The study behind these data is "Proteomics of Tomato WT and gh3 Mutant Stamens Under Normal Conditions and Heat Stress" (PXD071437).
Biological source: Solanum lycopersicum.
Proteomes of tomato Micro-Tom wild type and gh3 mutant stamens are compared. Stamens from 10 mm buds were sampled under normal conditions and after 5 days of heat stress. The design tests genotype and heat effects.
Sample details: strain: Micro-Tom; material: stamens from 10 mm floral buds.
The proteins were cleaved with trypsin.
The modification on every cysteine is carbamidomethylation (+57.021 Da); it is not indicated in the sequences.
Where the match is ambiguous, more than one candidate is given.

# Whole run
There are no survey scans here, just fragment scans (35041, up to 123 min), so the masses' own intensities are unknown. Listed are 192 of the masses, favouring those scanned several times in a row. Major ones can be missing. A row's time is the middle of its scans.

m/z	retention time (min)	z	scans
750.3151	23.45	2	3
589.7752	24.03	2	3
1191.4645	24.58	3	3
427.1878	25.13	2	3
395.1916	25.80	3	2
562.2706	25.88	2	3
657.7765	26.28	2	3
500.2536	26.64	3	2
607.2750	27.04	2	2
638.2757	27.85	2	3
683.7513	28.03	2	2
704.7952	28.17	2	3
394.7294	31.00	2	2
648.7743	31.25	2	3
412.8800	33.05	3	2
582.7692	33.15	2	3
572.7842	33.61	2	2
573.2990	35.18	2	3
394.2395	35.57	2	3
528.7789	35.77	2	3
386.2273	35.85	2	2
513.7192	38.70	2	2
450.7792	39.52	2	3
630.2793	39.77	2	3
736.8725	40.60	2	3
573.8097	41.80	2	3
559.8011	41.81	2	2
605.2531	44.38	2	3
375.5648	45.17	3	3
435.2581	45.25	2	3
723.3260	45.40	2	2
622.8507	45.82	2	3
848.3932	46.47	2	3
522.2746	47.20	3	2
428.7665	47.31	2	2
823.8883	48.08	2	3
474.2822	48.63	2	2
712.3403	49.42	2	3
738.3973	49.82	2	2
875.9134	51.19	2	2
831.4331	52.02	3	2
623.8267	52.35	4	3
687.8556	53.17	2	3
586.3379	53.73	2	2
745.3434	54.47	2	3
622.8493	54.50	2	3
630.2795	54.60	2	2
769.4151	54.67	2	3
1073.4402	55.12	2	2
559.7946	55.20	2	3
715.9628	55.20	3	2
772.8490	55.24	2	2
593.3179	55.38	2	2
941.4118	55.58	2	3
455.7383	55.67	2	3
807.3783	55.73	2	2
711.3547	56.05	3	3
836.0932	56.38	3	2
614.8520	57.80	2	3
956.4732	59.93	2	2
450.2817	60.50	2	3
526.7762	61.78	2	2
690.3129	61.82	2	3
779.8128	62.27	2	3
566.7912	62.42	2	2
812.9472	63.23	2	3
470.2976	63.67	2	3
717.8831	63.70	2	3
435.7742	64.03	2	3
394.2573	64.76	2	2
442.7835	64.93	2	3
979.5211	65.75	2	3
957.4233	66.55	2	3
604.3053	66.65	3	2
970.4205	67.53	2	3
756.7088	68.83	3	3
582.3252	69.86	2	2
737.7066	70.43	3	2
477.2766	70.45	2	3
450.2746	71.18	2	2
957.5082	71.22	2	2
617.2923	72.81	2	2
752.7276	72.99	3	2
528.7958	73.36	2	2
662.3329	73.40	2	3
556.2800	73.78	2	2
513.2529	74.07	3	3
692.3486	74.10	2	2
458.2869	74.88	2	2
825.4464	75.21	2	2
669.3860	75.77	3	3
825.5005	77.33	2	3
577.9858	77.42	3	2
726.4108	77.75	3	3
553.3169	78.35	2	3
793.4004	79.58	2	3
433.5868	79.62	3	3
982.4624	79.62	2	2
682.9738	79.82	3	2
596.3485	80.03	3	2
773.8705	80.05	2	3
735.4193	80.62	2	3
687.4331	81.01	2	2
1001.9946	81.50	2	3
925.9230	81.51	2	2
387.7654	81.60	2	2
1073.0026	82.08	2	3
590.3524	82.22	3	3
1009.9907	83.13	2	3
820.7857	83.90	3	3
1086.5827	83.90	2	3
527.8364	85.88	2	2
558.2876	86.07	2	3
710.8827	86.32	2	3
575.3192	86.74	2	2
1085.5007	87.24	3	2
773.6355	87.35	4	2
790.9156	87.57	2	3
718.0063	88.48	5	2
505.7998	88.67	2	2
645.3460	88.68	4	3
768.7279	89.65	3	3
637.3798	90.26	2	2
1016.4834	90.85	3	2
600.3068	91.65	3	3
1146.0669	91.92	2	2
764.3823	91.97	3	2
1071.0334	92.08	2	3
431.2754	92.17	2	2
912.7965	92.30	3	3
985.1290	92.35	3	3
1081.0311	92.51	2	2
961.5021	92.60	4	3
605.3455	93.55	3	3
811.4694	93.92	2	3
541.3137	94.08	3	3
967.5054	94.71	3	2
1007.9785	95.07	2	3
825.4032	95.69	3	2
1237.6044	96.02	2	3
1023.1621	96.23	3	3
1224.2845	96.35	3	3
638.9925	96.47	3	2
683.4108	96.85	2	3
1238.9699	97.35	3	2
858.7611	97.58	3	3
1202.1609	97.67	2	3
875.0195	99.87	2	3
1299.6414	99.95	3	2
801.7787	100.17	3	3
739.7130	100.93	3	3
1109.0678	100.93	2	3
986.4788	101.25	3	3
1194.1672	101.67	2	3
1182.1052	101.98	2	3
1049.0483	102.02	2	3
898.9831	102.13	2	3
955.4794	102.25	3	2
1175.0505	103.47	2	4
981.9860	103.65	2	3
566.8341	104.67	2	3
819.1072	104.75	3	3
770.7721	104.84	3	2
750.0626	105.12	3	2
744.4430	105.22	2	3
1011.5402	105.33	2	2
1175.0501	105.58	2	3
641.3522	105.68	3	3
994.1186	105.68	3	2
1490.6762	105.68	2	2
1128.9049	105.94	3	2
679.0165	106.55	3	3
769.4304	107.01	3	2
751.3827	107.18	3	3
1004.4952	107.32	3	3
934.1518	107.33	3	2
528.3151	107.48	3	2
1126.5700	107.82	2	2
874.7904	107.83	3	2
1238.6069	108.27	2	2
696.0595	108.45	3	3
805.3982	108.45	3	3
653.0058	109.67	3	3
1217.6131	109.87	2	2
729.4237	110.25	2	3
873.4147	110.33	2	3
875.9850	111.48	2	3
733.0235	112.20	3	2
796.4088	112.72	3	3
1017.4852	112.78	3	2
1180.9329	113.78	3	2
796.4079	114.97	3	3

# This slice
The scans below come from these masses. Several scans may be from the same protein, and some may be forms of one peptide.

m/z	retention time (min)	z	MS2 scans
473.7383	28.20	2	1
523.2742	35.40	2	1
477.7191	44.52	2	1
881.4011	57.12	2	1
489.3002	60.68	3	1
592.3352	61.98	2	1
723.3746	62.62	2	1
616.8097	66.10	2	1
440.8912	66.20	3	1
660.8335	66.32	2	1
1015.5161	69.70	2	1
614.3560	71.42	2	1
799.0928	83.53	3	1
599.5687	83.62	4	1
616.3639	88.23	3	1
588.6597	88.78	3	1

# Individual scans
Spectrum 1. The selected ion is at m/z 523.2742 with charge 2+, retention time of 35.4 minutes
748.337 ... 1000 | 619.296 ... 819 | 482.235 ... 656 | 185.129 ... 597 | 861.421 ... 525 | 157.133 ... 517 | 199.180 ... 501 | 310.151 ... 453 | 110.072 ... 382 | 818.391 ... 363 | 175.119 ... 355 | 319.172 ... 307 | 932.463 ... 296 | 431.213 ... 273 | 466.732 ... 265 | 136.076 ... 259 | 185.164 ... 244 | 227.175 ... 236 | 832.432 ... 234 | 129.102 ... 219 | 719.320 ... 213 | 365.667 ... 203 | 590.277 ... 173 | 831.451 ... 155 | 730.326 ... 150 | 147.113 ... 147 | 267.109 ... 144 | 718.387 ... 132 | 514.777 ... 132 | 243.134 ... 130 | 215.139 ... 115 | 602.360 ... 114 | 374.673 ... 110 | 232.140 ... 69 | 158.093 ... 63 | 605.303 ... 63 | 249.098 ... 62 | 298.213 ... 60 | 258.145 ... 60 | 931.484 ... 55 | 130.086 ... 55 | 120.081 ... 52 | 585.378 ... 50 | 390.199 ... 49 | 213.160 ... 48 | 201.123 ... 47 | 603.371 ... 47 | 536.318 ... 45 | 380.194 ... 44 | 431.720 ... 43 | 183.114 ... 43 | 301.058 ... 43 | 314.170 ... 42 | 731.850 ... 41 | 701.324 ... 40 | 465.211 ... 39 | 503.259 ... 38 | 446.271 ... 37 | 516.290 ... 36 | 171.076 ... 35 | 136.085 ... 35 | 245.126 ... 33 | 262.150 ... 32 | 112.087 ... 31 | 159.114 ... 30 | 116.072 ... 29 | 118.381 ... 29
Peak assignments:
y1	175.119
y2	262.150
y3	319.172
y4	482.235
y5	619.296
y5 2+	310.151
y6	748.337
y6 2+	374.673
y7	861.421
y7 2+	431.213
y8	932.463
y8 2+	466.732
b2	185.129
b3	298.213
y1-NH3	158.093
y2-NH3	245.126
y4-NH3	465.211
y6-H2O	730.326
y6-H2O 2+	365.667
a2	157.133
int(IE-CO)	215.139
int(IE)	243.134
int(EH-H2O)	249.098
int(EH)	267.109
int(AIE)	314.170
int(IEH)	380.194
imm. H	110.072
imm. R-NH3	112.087
imm. Y	136.076
Best match: LAIEHYGSR, confident
From: Thioredoxin-like fold domain-containing protein (A0A3Q7JY62)

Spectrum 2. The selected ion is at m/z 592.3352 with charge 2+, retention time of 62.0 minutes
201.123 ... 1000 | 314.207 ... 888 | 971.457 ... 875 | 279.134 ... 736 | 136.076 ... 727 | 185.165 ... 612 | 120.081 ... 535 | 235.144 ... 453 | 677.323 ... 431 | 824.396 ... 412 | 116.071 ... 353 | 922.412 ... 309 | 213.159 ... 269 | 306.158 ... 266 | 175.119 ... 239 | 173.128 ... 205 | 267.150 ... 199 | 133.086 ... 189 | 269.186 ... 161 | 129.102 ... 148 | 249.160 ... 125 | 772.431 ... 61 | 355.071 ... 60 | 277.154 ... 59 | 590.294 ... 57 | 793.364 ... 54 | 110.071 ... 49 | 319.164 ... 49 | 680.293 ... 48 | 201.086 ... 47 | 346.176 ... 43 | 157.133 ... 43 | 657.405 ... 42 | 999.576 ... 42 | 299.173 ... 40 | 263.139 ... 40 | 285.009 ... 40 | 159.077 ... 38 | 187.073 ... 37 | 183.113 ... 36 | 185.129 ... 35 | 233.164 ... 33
Peak assignments: none
Best match: unassigned

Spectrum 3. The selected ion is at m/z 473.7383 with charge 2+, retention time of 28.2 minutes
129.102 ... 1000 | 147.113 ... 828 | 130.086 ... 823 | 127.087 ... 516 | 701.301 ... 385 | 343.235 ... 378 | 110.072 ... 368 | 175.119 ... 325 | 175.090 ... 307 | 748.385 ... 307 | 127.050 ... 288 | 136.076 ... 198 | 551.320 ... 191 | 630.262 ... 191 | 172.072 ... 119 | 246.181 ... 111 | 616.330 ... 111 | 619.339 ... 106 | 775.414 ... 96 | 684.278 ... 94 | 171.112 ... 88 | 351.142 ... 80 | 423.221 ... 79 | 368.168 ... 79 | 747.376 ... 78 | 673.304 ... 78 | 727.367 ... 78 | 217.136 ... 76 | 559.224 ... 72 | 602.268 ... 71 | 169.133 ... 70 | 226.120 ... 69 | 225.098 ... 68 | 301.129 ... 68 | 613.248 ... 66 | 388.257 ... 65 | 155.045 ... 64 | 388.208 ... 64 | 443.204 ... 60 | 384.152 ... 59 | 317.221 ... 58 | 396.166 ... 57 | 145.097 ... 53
Peak assignments:
y1	147.113
y2	246.181
y3	317.221
y4	388.257
y5	551.320
y7	775.414
y7 2+	388.208
b2	172.072
b4	396.166
b5	559.224
b6	630.262
b7	701.301
y1-H2O	129.102
y1-NH3	130.086
b2-NH3	155.045
b6-NH3	613.248
b7-NH3	684.278
a4	368.168
a6	602.268
a7	673.304
int(AV)	171.112
int(SH)	225.098
int(HY)	301.129
int(HYAA)	443.204
imm. H	110.072
imm. Y	136.076
Best match: GNSHYAAVK, fairly confident
From: Thioredoxin-like fold domain-containing protein (A0A3Q7JY62)

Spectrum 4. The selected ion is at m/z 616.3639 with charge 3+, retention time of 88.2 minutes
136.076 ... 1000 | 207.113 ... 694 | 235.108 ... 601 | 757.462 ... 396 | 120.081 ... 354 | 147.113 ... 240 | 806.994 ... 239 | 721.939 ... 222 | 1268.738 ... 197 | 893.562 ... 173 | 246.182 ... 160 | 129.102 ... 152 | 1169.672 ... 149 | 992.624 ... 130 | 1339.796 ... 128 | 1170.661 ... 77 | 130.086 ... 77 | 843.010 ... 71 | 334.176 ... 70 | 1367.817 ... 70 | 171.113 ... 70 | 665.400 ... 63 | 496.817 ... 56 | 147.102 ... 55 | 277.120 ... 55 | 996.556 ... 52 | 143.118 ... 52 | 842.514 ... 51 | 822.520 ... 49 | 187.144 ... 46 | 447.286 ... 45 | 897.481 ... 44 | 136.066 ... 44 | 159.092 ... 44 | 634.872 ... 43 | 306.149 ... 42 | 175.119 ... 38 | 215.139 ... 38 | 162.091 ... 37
Peak assignments:
y1	147.113
y2	246.182
y12 2+	665.400
y13 2+	721.939
y14 2+	757.462
y15 2+	806.994
y16 2+	842.514
b2	235.108
b3	334.176
y1-H2O	129.102
y1-NH3	130.086
a2	207.113
int(AV-CO)	143.118
int(AV)	171.113
int(FE)	277.120
imm. F	120.081
imm. Y	136.076
y16 2+ M+1	843.010
Best match: YAVALVRPVSVAFEVVK, fairly confident
From: Cysteine proteinase 3 (CYP-3, Q40143)

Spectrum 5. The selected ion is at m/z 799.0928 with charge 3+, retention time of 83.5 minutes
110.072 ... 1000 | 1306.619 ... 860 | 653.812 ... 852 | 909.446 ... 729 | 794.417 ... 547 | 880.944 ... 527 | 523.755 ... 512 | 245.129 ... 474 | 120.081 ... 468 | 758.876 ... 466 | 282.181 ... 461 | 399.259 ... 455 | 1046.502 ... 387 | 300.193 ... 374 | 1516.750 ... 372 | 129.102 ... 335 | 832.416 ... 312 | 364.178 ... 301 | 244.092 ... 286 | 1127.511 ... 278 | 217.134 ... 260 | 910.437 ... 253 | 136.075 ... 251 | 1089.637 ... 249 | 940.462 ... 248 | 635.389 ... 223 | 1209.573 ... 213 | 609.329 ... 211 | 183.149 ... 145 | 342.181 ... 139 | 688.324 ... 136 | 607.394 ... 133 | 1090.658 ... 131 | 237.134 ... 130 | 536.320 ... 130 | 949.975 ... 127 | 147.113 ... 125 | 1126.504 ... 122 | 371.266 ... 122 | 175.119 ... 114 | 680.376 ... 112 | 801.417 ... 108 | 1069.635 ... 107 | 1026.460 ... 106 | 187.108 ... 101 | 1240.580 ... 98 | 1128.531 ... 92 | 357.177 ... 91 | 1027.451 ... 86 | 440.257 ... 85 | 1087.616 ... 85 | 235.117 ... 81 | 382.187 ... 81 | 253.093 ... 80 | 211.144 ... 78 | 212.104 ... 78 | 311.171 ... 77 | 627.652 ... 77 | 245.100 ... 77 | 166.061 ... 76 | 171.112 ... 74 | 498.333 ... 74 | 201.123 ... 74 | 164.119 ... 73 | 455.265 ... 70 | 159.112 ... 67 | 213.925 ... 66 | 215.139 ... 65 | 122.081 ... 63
Peak assignments:
y1	175.119
y5	609.329
y6	680.376
y7	794.417
y8	909.446
y9	1046.502
y9 2+	523.755
y10	1209.573
y11	1306.619
y11 2+	653.812
y13	1516.750
y13 2+	758.876
y14 2+	832.416
y15 2+	880.944
b2	187.108
b3	300.193
b4	399.259
b5	498.333
b6	635.389
b8 2+	440.257
b10	1089.637
b14 2+	801.417
y2-NH3	245.129
y16-H2O 2+	940.462
b3-H2O	282.181
b10-H2O 2+	536.320
a2	159.112
a4	371.266
a6	607.394
int(PL-CO)	183.149
int(SL)	201.123
int(PL)	211.144
int(HP)	235.117
int(VH)	237.134
int(HD)	253.093
int(PFP)	342.181
int(HPF)	382.187
int(PFPL)	455.265
imm. H	110.072
imm. F	120.081
imm. Y	136.075
Best match: VSLVVHPFPLPYHDNAFISSR, confident
From: Thioredoxin-like fold domain-containing protein (A0A3Q7JY62)

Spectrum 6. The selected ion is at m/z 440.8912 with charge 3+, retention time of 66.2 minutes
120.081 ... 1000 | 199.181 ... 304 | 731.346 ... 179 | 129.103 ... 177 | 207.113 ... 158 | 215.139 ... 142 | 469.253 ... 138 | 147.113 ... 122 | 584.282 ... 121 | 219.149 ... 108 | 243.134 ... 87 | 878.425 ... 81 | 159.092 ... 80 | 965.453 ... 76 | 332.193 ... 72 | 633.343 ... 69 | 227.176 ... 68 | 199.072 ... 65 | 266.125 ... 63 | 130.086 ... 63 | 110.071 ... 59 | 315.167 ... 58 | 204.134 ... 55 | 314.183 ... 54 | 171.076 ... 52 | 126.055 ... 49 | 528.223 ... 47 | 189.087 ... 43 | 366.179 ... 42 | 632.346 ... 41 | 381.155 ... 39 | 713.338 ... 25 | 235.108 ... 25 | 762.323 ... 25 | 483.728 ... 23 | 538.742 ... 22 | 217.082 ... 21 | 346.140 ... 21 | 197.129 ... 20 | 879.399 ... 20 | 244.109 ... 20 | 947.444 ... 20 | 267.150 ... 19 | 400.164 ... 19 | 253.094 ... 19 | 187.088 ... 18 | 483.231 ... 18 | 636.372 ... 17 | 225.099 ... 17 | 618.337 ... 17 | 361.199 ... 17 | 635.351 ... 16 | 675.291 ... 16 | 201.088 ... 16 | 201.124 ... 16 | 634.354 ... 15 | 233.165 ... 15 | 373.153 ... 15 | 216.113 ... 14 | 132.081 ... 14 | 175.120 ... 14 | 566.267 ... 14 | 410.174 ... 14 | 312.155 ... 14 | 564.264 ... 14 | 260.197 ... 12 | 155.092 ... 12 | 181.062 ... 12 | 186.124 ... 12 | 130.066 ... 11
Peak assignments:
y1	147.113
y2	204.134
y3	332.193
y4	469.253
y5	584.282
y6	731.346
y6 2+	366.179
y7	878.425
y8	965.453
y8 2+	483.231
b2	227.176
y1-H2O	129.103
y1-NH3	130.086
y2-H2O	186.124
y3-H2O	314.183
y3-NH3	315.167
y5-H2O	566.267
y6-H2O	713.338
y8-H2O	947.444
y9-H2O 2+	538.742
a2	199.181
int(ES-CO)	189.087
int(ES-H2O)	199.072
int(SF-CO)	207.113
int(LE-CO)	215.139
int(ES)	217.082
int(DH-CO)	225.099
int(SF)	235.108
int(LE)	243.134
int(DH)	253.094
int(HQ)	266.125
int(DHQ)	381.155
int(FDH)	400.164
int(FFD)	410.174
int(FDHQ)	528.223
imm. H	110.071
imm. F	120.081
Best match: LLESFFDHQGK, confident
From: Thioredoxin-like fold domain-containing protein (A0A3Q7JY62)

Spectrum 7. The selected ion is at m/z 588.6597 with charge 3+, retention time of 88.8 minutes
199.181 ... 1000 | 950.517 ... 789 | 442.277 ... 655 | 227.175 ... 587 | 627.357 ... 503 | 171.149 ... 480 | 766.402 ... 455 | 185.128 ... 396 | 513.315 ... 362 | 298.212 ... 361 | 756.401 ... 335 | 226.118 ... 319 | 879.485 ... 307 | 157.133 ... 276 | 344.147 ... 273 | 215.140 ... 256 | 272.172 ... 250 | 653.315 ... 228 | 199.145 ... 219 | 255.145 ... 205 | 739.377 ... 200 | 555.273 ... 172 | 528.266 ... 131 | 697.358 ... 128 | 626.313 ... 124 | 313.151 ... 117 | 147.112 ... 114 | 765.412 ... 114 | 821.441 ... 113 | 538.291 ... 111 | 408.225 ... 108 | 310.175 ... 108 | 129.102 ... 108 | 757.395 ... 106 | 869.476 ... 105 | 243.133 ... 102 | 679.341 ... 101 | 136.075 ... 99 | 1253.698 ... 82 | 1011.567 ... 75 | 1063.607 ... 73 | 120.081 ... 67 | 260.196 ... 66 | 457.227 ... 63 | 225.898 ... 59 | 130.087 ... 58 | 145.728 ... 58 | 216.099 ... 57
Peak assignments:
y2	272.172
y4	442.277
y5	513.315
y6	627.357
y7	756.401
y8	869.476
y10	1011.567
y12	1253.698
b2	199.145
y2-NH3	255.145
y7-NH3	739.377
a2	171.149
int(PQS)	313.151
int(PQSIEA)	626.313
Best match: VVPQSIEAALENAGLPR, confident
From: beta-ketoacyl-[acyl-carrier-protein] synthase III (LOC101249057, A0A3Q7GCR0)
Looks chimeric with: LLALIDDIYK [z=2] - y1 147.112, b2 227.175, b3 298.212, y2 310.175, y4 538.291, y5 653.315, y6 766.402, y7 879.485, y8 950.517, y9 1063.607

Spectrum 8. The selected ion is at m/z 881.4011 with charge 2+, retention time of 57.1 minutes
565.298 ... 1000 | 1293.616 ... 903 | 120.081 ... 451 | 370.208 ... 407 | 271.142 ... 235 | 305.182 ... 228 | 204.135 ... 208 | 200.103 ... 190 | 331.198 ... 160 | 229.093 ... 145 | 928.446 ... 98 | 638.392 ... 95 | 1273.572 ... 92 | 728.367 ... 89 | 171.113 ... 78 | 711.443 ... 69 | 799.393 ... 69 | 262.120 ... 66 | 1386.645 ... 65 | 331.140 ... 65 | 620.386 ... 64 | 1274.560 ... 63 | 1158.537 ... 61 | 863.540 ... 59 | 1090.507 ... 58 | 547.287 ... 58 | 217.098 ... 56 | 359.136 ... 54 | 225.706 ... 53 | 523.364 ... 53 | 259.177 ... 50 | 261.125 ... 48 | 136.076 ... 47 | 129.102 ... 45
Peak assignments:
y2	204.135
y3	305.182
y5	565.298
y6	728.367
y7	799.393
y8	928.446
y10	1158.537
y11	1273.572
y12	1386.645
b2	262.120
y1-H2O	129.102
y5-H2O	547.287
b4-NH3	359.136
int(GL)	171.113
int(NGG)	229.093
int(YP)	261.125
imm. F	120.081
imm. Y	136.076
Best match: FNGGLDTEEAYPYTGK, confident
From: Cysteine proteinase 3 (CYP-3, Q40143)

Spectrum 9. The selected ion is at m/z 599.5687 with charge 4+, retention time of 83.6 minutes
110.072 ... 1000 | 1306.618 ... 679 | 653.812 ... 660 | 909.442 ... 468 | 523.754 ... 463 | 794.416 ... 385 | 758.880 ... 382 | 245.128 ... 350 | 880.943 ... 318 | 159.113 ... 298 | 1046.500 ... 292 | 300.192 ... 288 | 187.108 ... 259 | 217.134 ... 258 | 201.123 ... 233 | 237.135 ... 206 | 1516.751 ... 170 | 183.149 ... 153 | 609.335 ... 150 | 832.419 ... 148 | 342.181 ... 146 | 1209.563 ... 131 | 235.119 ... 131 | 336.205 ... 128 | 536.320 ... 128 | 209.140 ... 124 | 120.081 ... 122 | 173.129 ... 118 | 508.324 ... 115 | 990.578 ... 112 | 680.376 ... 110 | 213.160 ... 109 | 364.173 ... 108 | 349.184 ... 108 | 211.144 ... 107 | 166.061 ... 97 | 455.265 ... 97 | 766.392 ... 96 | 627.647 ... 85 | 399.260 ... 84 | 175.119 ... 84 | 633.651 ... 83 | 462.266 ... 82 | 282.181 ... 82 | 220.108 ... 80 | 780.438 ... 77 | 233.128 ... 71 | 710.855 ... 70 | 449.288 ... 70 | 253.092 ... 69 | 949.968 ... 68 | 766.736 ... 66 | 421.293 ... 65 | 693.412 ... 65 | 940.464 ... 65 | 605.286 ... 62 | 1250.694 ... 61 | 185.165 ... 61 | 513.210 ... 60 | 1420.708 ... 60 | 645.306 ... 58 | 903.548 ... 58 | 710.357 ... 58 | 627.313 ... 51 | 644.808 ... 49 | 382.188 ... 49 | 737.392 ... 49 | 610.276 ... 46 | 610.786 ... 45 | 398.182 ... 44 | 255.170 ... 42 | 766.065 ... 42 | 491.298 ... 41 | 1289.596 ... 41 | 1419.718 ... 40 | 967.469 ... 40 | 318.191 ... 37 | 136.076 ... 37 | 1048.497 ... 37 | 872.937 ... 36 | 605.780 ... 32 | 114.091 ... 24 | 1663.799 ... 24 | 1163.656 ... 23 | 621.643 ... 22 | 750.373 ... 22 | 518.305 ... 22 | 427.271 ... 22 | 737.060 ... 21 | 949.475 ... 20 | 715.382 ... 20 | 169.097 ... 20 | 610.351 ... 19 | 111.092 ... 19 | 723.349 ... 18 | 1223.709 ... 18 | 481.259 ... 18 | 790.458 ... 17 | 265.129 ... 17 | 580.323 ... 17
The same neutral mass as scan 5, at another charge and at about the same time. Shared peaks include scan 5's y9 2+, y10, y11, y11 2+, y13, y13 2+, y14 2+ and y15 2+.
Peak assignments:
y1	175.119
y3	349.184
y4	462.266
y5	609.335
y6	680.376
y7	794.416
y8	909.442
y9	1046.500
y9 2+	523.754
y10	1209.563
y10 2+	605.286
y11	1306.618
y11 2+	653.812
y12 2+	710.357
y13	1516.751
y13 2+	758.880
y14 2+	832.419
y15 2+	880.943
y16 2+	949.475
y19 3+	737.060
y20 3+	766.065
b2	187.108
b3	300.192
b4	399.260
y11-NH3	1289.596
y11-H2O 2+	644.808
y11-NH3 2+	645.306
y13-NH3 2+	750.373
y16-H2O 2+	940.464
b2-H2O	169.097
b3-H2O	282.181
b10-H2O 2+	536.320
a2	159.113
int(SL-CO)	173.129
int(PL-CO)	183.149
int(LV-CO)	185.165
int(SL)	201.123
int(VH-CO)	209.140
int(PL)	211.144
int(LV)	213.160
int(PF-CO)	217.134
int(HP)	235.119
int(VH)	237.135
int(PF)	245.128
int(HD)	253.092
int(VVH)	336.205
int(PFP)	342.181
int(HPF)	382.188
int(PYH)	398.182
int(LVVH)	449.288
int(PFPL)	455.265
int(VHPF)	481.259
int(PYHD)	513.210
int(PFPLPY)	715.382
int(PLPYHD)	723.349
imm. H	110.072
imm. F	120.081
imm. Y	136.076
y12 2+ M+1	710.855
y19 3+ M+1	737.392
Best match: VSLVVHPFPLPYHDNAFISSR, confident
From: Thioredoxin-like fold domain-containing protein (A0A3Q7JY62)

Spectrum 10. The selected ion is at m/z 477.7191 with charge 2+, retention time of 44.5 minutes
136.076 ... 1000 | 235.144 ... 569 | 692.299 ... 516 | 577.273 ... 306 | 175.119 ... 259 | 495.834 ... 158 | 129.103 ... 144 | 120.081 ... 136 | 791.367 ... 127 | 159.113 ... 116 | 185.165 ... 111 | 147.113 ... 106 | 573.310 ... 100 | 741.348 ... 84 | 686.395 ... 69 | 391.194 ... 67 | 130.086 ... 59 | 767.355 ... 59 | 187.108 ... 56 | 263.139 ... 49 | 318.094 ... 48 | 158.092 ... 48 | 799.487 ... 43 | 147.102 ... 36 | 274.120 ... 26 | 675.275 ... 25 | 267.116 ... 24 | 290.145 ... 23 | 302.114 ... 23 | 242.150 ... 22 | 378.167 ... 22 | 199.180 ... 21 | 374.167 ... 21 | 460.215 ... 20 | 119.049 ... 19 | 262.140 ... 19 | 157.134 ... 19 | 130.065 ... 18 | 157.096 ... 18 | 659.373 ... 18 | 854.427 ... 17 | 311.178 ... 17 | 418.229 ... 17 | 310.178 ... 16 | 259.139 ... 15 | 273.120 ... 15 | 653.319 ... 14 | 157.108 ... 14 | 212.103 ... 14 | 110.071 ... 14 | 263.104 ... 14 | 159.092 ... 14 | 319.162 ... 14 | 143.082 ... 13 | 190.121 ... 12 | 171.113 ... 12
Peak assignments:
y1	175.119
y2	290.145
y3	391.194
y4	577.273
y5	692.299
y6	791.367
b2	263.139
b3	378.167
y1-H2O	157.108
y1-NH3	158.092
y2-NH3	273.120
y3-NH3	374.167
y5-NH3	675.275
a2	235.144
int(DW-CO)	274.120
int(DW)	302.114
imm. Y	136.076
imm. W	159.092
Best match: YVDWTDR, confident
From: beta-ketoacyl-[acyl-carrier-protein] synthase III (LOC101249057, A0A3Q7GCR0)

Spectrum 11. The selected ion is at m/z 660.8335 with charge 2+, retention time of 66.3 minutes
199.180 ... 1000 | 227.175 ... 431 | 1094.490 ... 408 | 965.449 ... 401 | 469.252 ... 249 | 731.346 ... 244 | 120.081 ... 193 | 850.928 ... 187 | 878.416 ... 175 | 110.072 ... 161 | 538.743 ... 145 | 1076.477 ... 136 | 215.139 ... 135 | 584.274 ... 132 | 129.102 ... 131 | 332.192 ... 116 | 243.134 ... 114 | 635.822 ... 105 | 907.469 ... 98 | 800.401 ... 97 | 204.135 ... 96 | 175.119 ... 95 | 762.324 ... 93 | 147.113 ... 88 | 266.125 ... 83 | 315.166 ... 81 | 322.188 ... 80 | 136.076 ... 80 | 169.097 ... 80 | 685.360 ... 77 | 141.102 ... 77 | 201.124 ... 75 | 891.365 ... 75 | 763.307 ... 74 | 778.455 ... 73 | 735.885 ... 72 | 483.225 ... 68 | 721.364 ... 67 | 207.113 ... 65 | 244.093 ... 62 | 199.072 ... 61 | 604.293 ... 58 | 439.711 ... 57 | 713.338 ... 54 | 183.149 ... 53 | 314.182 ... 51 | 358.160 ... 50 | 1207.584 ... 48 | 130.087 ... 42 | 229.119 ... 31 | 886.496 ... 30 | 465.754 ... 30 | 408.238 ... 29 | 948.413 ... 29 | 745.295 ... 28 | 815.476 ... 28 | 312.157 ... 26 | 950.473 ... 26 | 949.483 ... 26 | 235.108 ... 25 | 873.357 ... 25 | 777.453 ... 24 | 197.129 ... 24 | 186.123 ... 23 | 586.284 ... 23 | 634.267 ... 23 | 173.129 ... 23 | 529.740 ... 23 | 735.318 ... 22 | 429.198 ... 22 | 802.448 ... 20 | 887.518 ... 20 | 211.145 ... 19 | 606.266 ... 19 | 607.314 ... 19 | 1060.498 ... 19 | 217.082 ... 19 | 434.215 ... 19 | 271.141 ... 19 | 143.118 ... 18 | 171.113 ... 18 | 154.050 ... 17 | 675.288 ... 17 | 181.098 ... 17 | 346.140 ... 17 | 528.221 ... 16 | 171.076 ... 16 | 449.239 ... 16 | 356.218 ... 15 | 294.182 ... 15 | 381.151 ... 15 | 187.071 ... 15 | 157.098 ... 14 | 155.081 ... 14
The same neutral mass as scan 6, in a different charge state and at about the same time. The peaks in common include that scan's y2, y3, y4, y5, y6, y7, y8 and y8 2+.
Peak assignments:
y1	147.113
y2	204.135
y3	332.192
y4	469.252
y5	584.274
y6	731.346
y7	878.416
y7 2+	439.711
y8	965.449
y8 2+	483.225
y9	1094.490
y10	1207.584
y10 2+	604.293
b2	227.175
b3	356.218
y1-H2O	129.102
y1-NH3	130.087
y2-H2O	186.123
y3-H2O	314.182
y3-NH3	315.166
y6-H2O	713.338
y8-NH3	948.413
y9-H2O	1076.477
y9-H2O 2+	538.743
a2	199.180
int(ES-H2O)	199.072
int(SF-CO)	207.113
int(LE-CO)	215.139
int(ES)	217.082
int(SF)	235.108
int(LE)	243.134
int(HQ)	266.125
int(DHQ)	381.151
int(FDHQ)	528.221
imm. H	110.072
imm. F	120.081
Best match: LLESFFDHQGK, confident
From: Thioredoxin-like fold domain-containing protein (A0A3Q7JY62)

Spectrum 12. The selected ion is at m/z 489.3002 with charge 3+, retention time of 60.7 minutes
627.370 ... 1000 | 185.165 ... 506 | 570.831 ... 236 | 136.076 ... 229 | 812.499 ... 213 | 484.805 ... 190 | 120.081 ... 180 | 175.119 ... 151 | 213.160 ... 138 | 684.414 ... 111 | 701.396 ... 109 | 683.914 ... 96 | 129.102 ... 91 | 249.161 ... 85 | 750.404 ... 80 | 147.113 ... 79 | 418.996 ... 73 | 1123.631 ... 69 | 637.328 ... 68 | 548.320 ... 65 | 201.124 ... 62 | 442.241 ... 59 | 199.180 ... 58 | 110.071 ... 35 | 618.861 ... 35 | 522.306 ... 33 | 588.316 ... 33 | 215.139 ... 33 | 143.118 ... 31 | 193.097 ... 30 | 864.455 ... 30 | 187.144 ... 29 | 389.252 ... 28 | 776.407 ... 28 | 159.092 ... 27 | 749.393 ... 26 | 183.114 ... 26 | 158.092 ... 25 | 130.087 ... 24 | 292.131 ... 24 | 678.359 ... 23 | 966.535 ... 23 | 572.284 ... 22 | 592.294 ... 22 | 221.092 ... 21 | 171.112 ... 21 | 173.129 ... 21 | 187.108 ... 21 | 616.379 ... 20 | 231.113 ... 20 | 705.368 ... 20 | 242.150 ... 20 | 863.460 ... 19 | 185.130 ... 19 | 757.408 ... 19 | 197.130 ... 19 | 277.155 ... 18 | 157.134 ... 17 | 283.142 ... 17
Peak assignments:
y1	175.119
y3	389.252
y5	616.379
y7	812.499
y8 2+	484.805
y10 2+	570.831
y11 2+	627.370
y12 2+	683.914
b2	213.160
y1-NH3	158.092
y10-NH3	1123.631
y11-NH3 2+	618.861
a2	185.165
int(LG-CO)	143.118
int(LG)	171.112
int(VT-CO)	173.129
int(VT-H2O)	183.114
int(TL-CO)	187.144
int(PV)	197.130
int(VT)	201.124
int(TL)	215.139
int(LGDR)	442.241
y12 2+ M+1	684.414
Best match: VILGDRPVQVTLR, confident
From: TraB family protein (A0A3Q7J2R2)

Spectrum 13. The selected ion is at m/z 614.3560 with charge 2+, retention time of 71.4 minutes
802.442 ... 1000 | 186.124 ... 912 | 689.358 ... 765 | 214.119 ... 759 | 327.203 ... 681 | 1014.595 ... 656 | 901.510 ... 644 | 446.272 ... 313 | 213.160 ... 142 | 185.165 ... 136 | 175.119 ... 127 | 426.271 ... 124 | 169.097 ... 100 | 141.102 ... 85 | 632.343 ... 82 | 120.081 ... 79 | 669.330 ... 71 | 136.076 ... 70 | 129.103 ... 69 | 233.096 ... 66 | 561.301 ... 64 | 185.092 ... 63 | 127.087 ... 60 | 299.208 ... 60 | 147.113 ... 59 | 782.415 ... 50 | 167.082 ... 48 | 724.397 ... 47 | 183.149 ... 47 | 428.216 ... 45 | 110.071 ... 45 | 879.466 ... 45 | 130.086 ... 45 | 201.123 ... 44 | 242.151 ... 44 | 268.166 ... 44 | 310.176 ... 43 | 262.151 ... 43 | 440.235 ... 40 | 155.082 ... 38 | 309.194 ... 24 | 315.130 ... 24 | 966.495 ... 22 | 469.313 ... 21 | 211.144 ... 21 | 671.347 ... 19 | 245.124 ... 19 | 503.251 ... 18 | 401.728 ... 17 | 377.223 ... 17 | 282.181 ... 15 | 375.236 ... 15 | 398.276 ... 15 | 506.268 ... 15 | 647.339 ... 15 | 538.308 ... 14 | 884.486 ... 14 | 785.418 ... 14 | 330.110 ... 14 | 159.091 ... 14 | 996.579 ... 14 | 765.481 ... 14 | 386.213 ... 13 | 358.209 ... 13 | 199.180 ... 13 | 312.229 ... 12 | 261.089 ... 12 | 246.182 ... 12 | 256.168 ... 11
Peak assignments:
y1	175.119
y2	262.151
y3	375.236
y4	446.272
y5	561.301
y6	632.343
y7	689.358
y8	802.442
y8 2+	401.728
y9	901.510
y10	1014.595
b2	214.119
b3	327.203
b4	426.271
y2-NH3	245.124
y3-NH3	358.209
y7-H2O	671.347
y8-NH3	785.418
y9-NH3	884.486
y10-H2O	996.579
b3-H2O	309.194
b3-NH3	310.176
a2	186.124
a3	299.208
a4	398.276
int(VL-CO)	185.165
int(LS)	201.123
int(VL)	213.160
int(IGA)	242.151
int(VLV)	312.229
int(GADA)	315.130
Best match: NVLVIGADALSR, confident
From: beta-ketoacyl-[acyl-carrier-protein] synthase III (LOC101249057, A0A3Q7GCR0)
Looks chimeric with: EMSPLYEMVK [z=2] - y1 147.113, y2 246.182, b2 261.089, y3 377.223, y4 506.268, y5 669.330, y6 782.415, y7 879.466, y8 966.495

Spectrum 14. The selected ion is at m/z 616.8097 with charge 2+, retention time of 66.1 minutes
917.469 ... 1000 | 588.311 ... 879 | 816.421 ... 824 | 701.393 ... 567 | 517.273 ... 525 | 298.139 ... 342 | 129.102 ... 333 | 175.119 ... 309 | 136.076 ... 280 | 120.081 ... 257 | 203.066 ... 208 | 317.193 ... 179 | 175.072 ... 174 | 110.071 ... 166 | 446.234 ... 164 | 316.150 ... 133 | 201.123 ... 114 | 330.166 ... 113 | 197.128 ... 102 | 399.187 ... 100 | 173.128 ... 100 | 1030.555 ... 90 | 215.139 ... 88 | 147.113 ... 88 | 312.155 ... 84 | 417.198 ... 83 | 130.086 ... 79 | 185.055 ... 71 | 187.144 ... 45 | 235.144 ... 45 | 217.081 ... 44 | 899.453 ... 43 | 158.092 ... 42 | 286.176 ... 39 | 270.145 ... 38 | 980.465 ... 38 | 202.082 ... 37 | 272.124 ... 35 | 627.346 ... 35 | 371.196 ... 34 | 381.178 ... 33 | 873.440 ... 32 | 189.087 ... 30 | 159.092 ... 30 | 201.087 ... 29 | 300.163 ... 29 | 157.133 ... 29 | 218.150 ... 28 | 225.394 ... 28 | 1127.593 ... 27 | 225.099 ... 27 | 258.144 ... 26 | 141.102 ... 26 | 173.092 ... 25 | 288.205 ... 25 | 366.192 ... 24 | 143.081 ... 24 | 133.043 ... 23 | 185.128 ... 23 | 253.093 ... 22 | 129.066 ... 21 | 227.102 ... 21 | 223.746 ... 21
Peak assignments:
y1	175.119
y3	317.193
y4	446.234
y5	517.273
y6	588.311
y7	701.393
y8	816.421
y9	917.469
y10	1030.555
b2	203.066
b3	316.150
b4	417.198
y1-NH3	158.092
y9-H2O	899.453
b2-H2O	185.055
b3-H2O	298.139
b4-H2O	399.187
a2	175.072
int(AA)	143.081
int(LA-CO)	157.133
int(AE-CO)	173.092
int(SL-CO)	173.128
int(LA)	185.128
int(LT-CO)	187.144
int(TD-CO)	189.087
int(LT-H2O)	197.128
int(AE)	201.087
int(SL)	201.123
int(LT)	215.139
int(TD)	217.081
int(AAE)	272.124
int(LTD-H2O)	312.155
int(LTD)	330.166
int(DLAA)	371.196
Best match: DSLTDLAAEAAR, confident
From: beta-ketoacyl-[acyl-carrier-protein] synthase III (LOC101249057, A0A3Q7GCR0)

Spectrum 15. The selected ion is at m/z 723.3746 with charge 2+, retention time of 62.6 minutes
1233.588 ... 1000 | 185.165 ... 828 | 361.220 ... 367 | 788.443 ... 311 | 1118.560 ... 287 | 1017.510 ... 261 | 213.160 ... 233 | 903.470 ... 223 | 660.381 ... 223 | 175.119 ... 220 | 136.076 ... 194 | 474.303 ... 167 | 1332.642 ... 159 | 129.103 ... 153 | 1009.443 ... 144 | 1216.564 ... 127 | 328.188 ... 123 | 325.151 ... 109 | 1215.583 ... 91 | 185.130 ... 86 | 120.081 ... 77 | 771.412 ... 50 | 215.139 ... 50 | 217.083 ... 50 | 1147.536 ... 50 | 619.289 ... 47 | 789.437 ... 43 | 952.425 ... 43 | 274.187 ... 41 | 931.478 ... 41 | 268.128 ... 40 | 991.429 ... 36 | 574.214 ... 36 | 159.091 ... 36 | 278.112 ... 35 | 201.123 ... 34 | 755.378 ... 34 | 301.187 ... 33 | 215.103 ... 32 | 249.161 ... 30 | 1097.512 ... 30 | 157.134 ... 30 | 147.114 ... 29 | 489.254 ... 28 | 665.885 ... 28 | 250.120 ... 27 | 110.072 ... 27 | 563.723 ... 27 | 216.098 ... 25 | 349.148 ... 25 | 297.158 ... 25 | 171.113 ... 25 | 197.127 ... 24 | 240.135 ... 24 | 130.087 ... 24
Peak assignments:
y1	175.119
y2	274.187
y3	361.220
y4	474.303
y5	660.381
y6	788.443
y7	903.470
y8	1017.510
y9	1118.560
y10	1233.588
y11	1332.642
b2	213.160
b3	328.188
y6-NH3	771.412
y10-H2O	1215.583
y10-NH3	1216.564
a2	185.165
int(IS)	201.123
int(VD)	215.103
int(TN)	216.098
int(DT)	217.083
imm. W	159.091
Best match: IVDTNDQWISVR, confident
From: beta-ketoacyl-[acyl-carrier-protein] synthase III (LOC101249057, A0A3Q7GCR0)

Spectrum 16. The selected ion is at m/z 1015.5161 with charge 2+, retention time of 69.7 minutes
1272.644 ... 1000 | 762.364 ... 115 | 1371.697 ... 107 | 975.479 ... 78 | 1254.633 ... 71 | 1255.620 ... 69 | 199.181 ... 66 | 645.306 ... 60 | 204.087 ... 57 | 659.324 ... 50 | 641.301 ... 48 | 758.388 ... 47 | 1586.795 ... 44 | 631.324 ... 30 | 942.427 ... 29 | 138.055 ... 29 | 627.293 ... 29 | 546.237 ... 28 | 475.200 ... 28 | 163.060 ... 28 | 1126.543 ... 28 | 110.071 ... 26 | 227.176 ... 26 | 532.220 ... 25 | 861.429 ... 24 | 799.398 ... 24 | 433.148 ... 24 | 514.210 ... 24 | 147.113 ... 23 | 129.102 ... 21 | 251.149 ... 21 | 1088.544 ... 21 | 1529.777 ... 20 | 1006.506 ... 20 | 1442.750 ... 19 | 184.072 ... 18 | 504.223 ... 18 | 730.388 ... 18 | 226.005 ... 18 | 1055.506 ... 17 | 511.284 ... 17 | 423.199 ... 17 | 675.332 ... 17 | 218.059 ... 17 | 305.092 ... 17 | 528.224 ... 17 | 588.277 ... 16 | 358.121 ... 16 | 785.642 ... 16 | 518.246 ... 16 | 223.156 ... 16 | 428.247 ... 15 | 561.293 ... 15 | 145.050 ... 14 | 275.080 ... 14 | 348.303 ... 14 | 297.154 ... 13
Peak assignments:
y1	147.113
y5	561.293
y6	675.332
y7	762.364
y8	861.429
y9	975.479
y10	1088.544
y12	1272.644
y13	1371.697
y14	1442.750
y15	1529.777
y16	1586.795
b2	227.176
b6	588.277
b7	659.324
b8	758.388
y1-H2O	129.102
y4-H2O	428.247
y12-H2O	1254.633
y12-NH3	1255.620
b7-H2O	641.301
a2	199.181
a7	631.324
a8	730.388
parent-H2O 2+	1006.506
int(GC)	218.059
int(GCG)	275.080
int(CGS)	305.092
int(PSLNV)	511.284
Best match: LIGCGSAVPSLNVSNDDLAK, confident
From: beta-ketoacyl-[acyl-carrier-protein] synthase III (LOC101249057, A0A3Q7GCR0)

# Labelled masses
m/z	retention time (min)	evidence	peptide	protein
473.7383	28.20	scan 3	GNSHYAAVK	Thioredoxin-like fold domain-containing protein (A0A3Q7JY62)
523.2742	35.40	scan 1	LAIEHYGSR	Thioredoxin-like fold domain-containing protein (A0A3Q7JY62)
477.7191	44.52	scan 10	YVDWTDR	beta-ketoacyl-[acyl-carrier-protein] synthase III (A0A3Q7GCR0)
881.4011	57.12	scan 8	FNGGLDTEEAYPYTGK	CYP-3
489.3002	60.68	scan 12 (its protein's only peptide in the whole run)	VILGDRPVQVTLR	TraB family protein (A0A3Q7J2R2) (rests on one peptide)
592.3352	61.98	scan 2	unknown	-
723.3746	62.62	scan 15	IVDTNDQWISVR	beta-ketoacyl-[acyl-carrier-protein] synthase III (A0A3Q7GCR0)
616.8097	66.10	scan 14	DSLTDLAAEAAR	beta-ketoacyl-[acyl-carrier-protein] synthase III (A0A3Q7GCR0)
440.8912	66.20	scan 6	LLESFFDHQGK	Thioredoxin-like fold domain-containing protein (A0A3Q7JY62)
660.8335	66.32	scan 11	LLESFFDHQGK	Thioredoxin-like fold domain-containing protein (A0A3Q7JY62)
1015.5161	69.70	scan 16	LIGCGSAVPSLNVSNDDLAK	beta-ketoacyl-[acyl-carrier-protein] synthase III (A0A3Q7GCR0)
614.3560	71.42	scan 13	NVLVIGADALSR	beta-ketoacyl-[acyl-carrier-protein] synthase III (A0A3Q7GCR0)
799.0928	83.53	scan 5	VSLVVHPFPLPYHDNAFISSR	Thioredoxin-like fold domain-containing protein (A0A3Q7JY62)
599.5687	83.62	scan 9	VSLVVHPFPLPYHDNAFISSR	Thioredoxin-like fold domain-containing protein (A0A3Q7JY62)
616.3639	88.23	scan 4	YAVALVRPVSVAFEVVK	CYP-3
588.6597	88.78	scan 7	VVPQSIEAALENAGLPR	beta-ketoacyl-[acyl-carrier-protein] synthase III (A0A3Q7GCR0)

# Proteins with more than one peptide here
- Scans 1, 3, 5, 6, 9 and 11: 4 peptides of Thioredoxin-like fold domain-containing protein (A0A3Q7JY62). These scans cover residues 75-104, 120-130 and 157-165 of its 224 residues.
- Scans 4 and 8: 2 peptides of Cysteine proteinase 3 (CYP-3, Q40143). These scans cover residues 217-232 and 263-279 of its 356 residues.
- Scans 7, 10, 13, 14, 15 and 16: 6 peptides of beta-ketoacyl-[acyl-carrier-protein] synthase III (LOC101249057, A0A3Q7GCR0). These scans cover residues 100-131, 144-155, 228-246 and 332-348 of its 431 residues.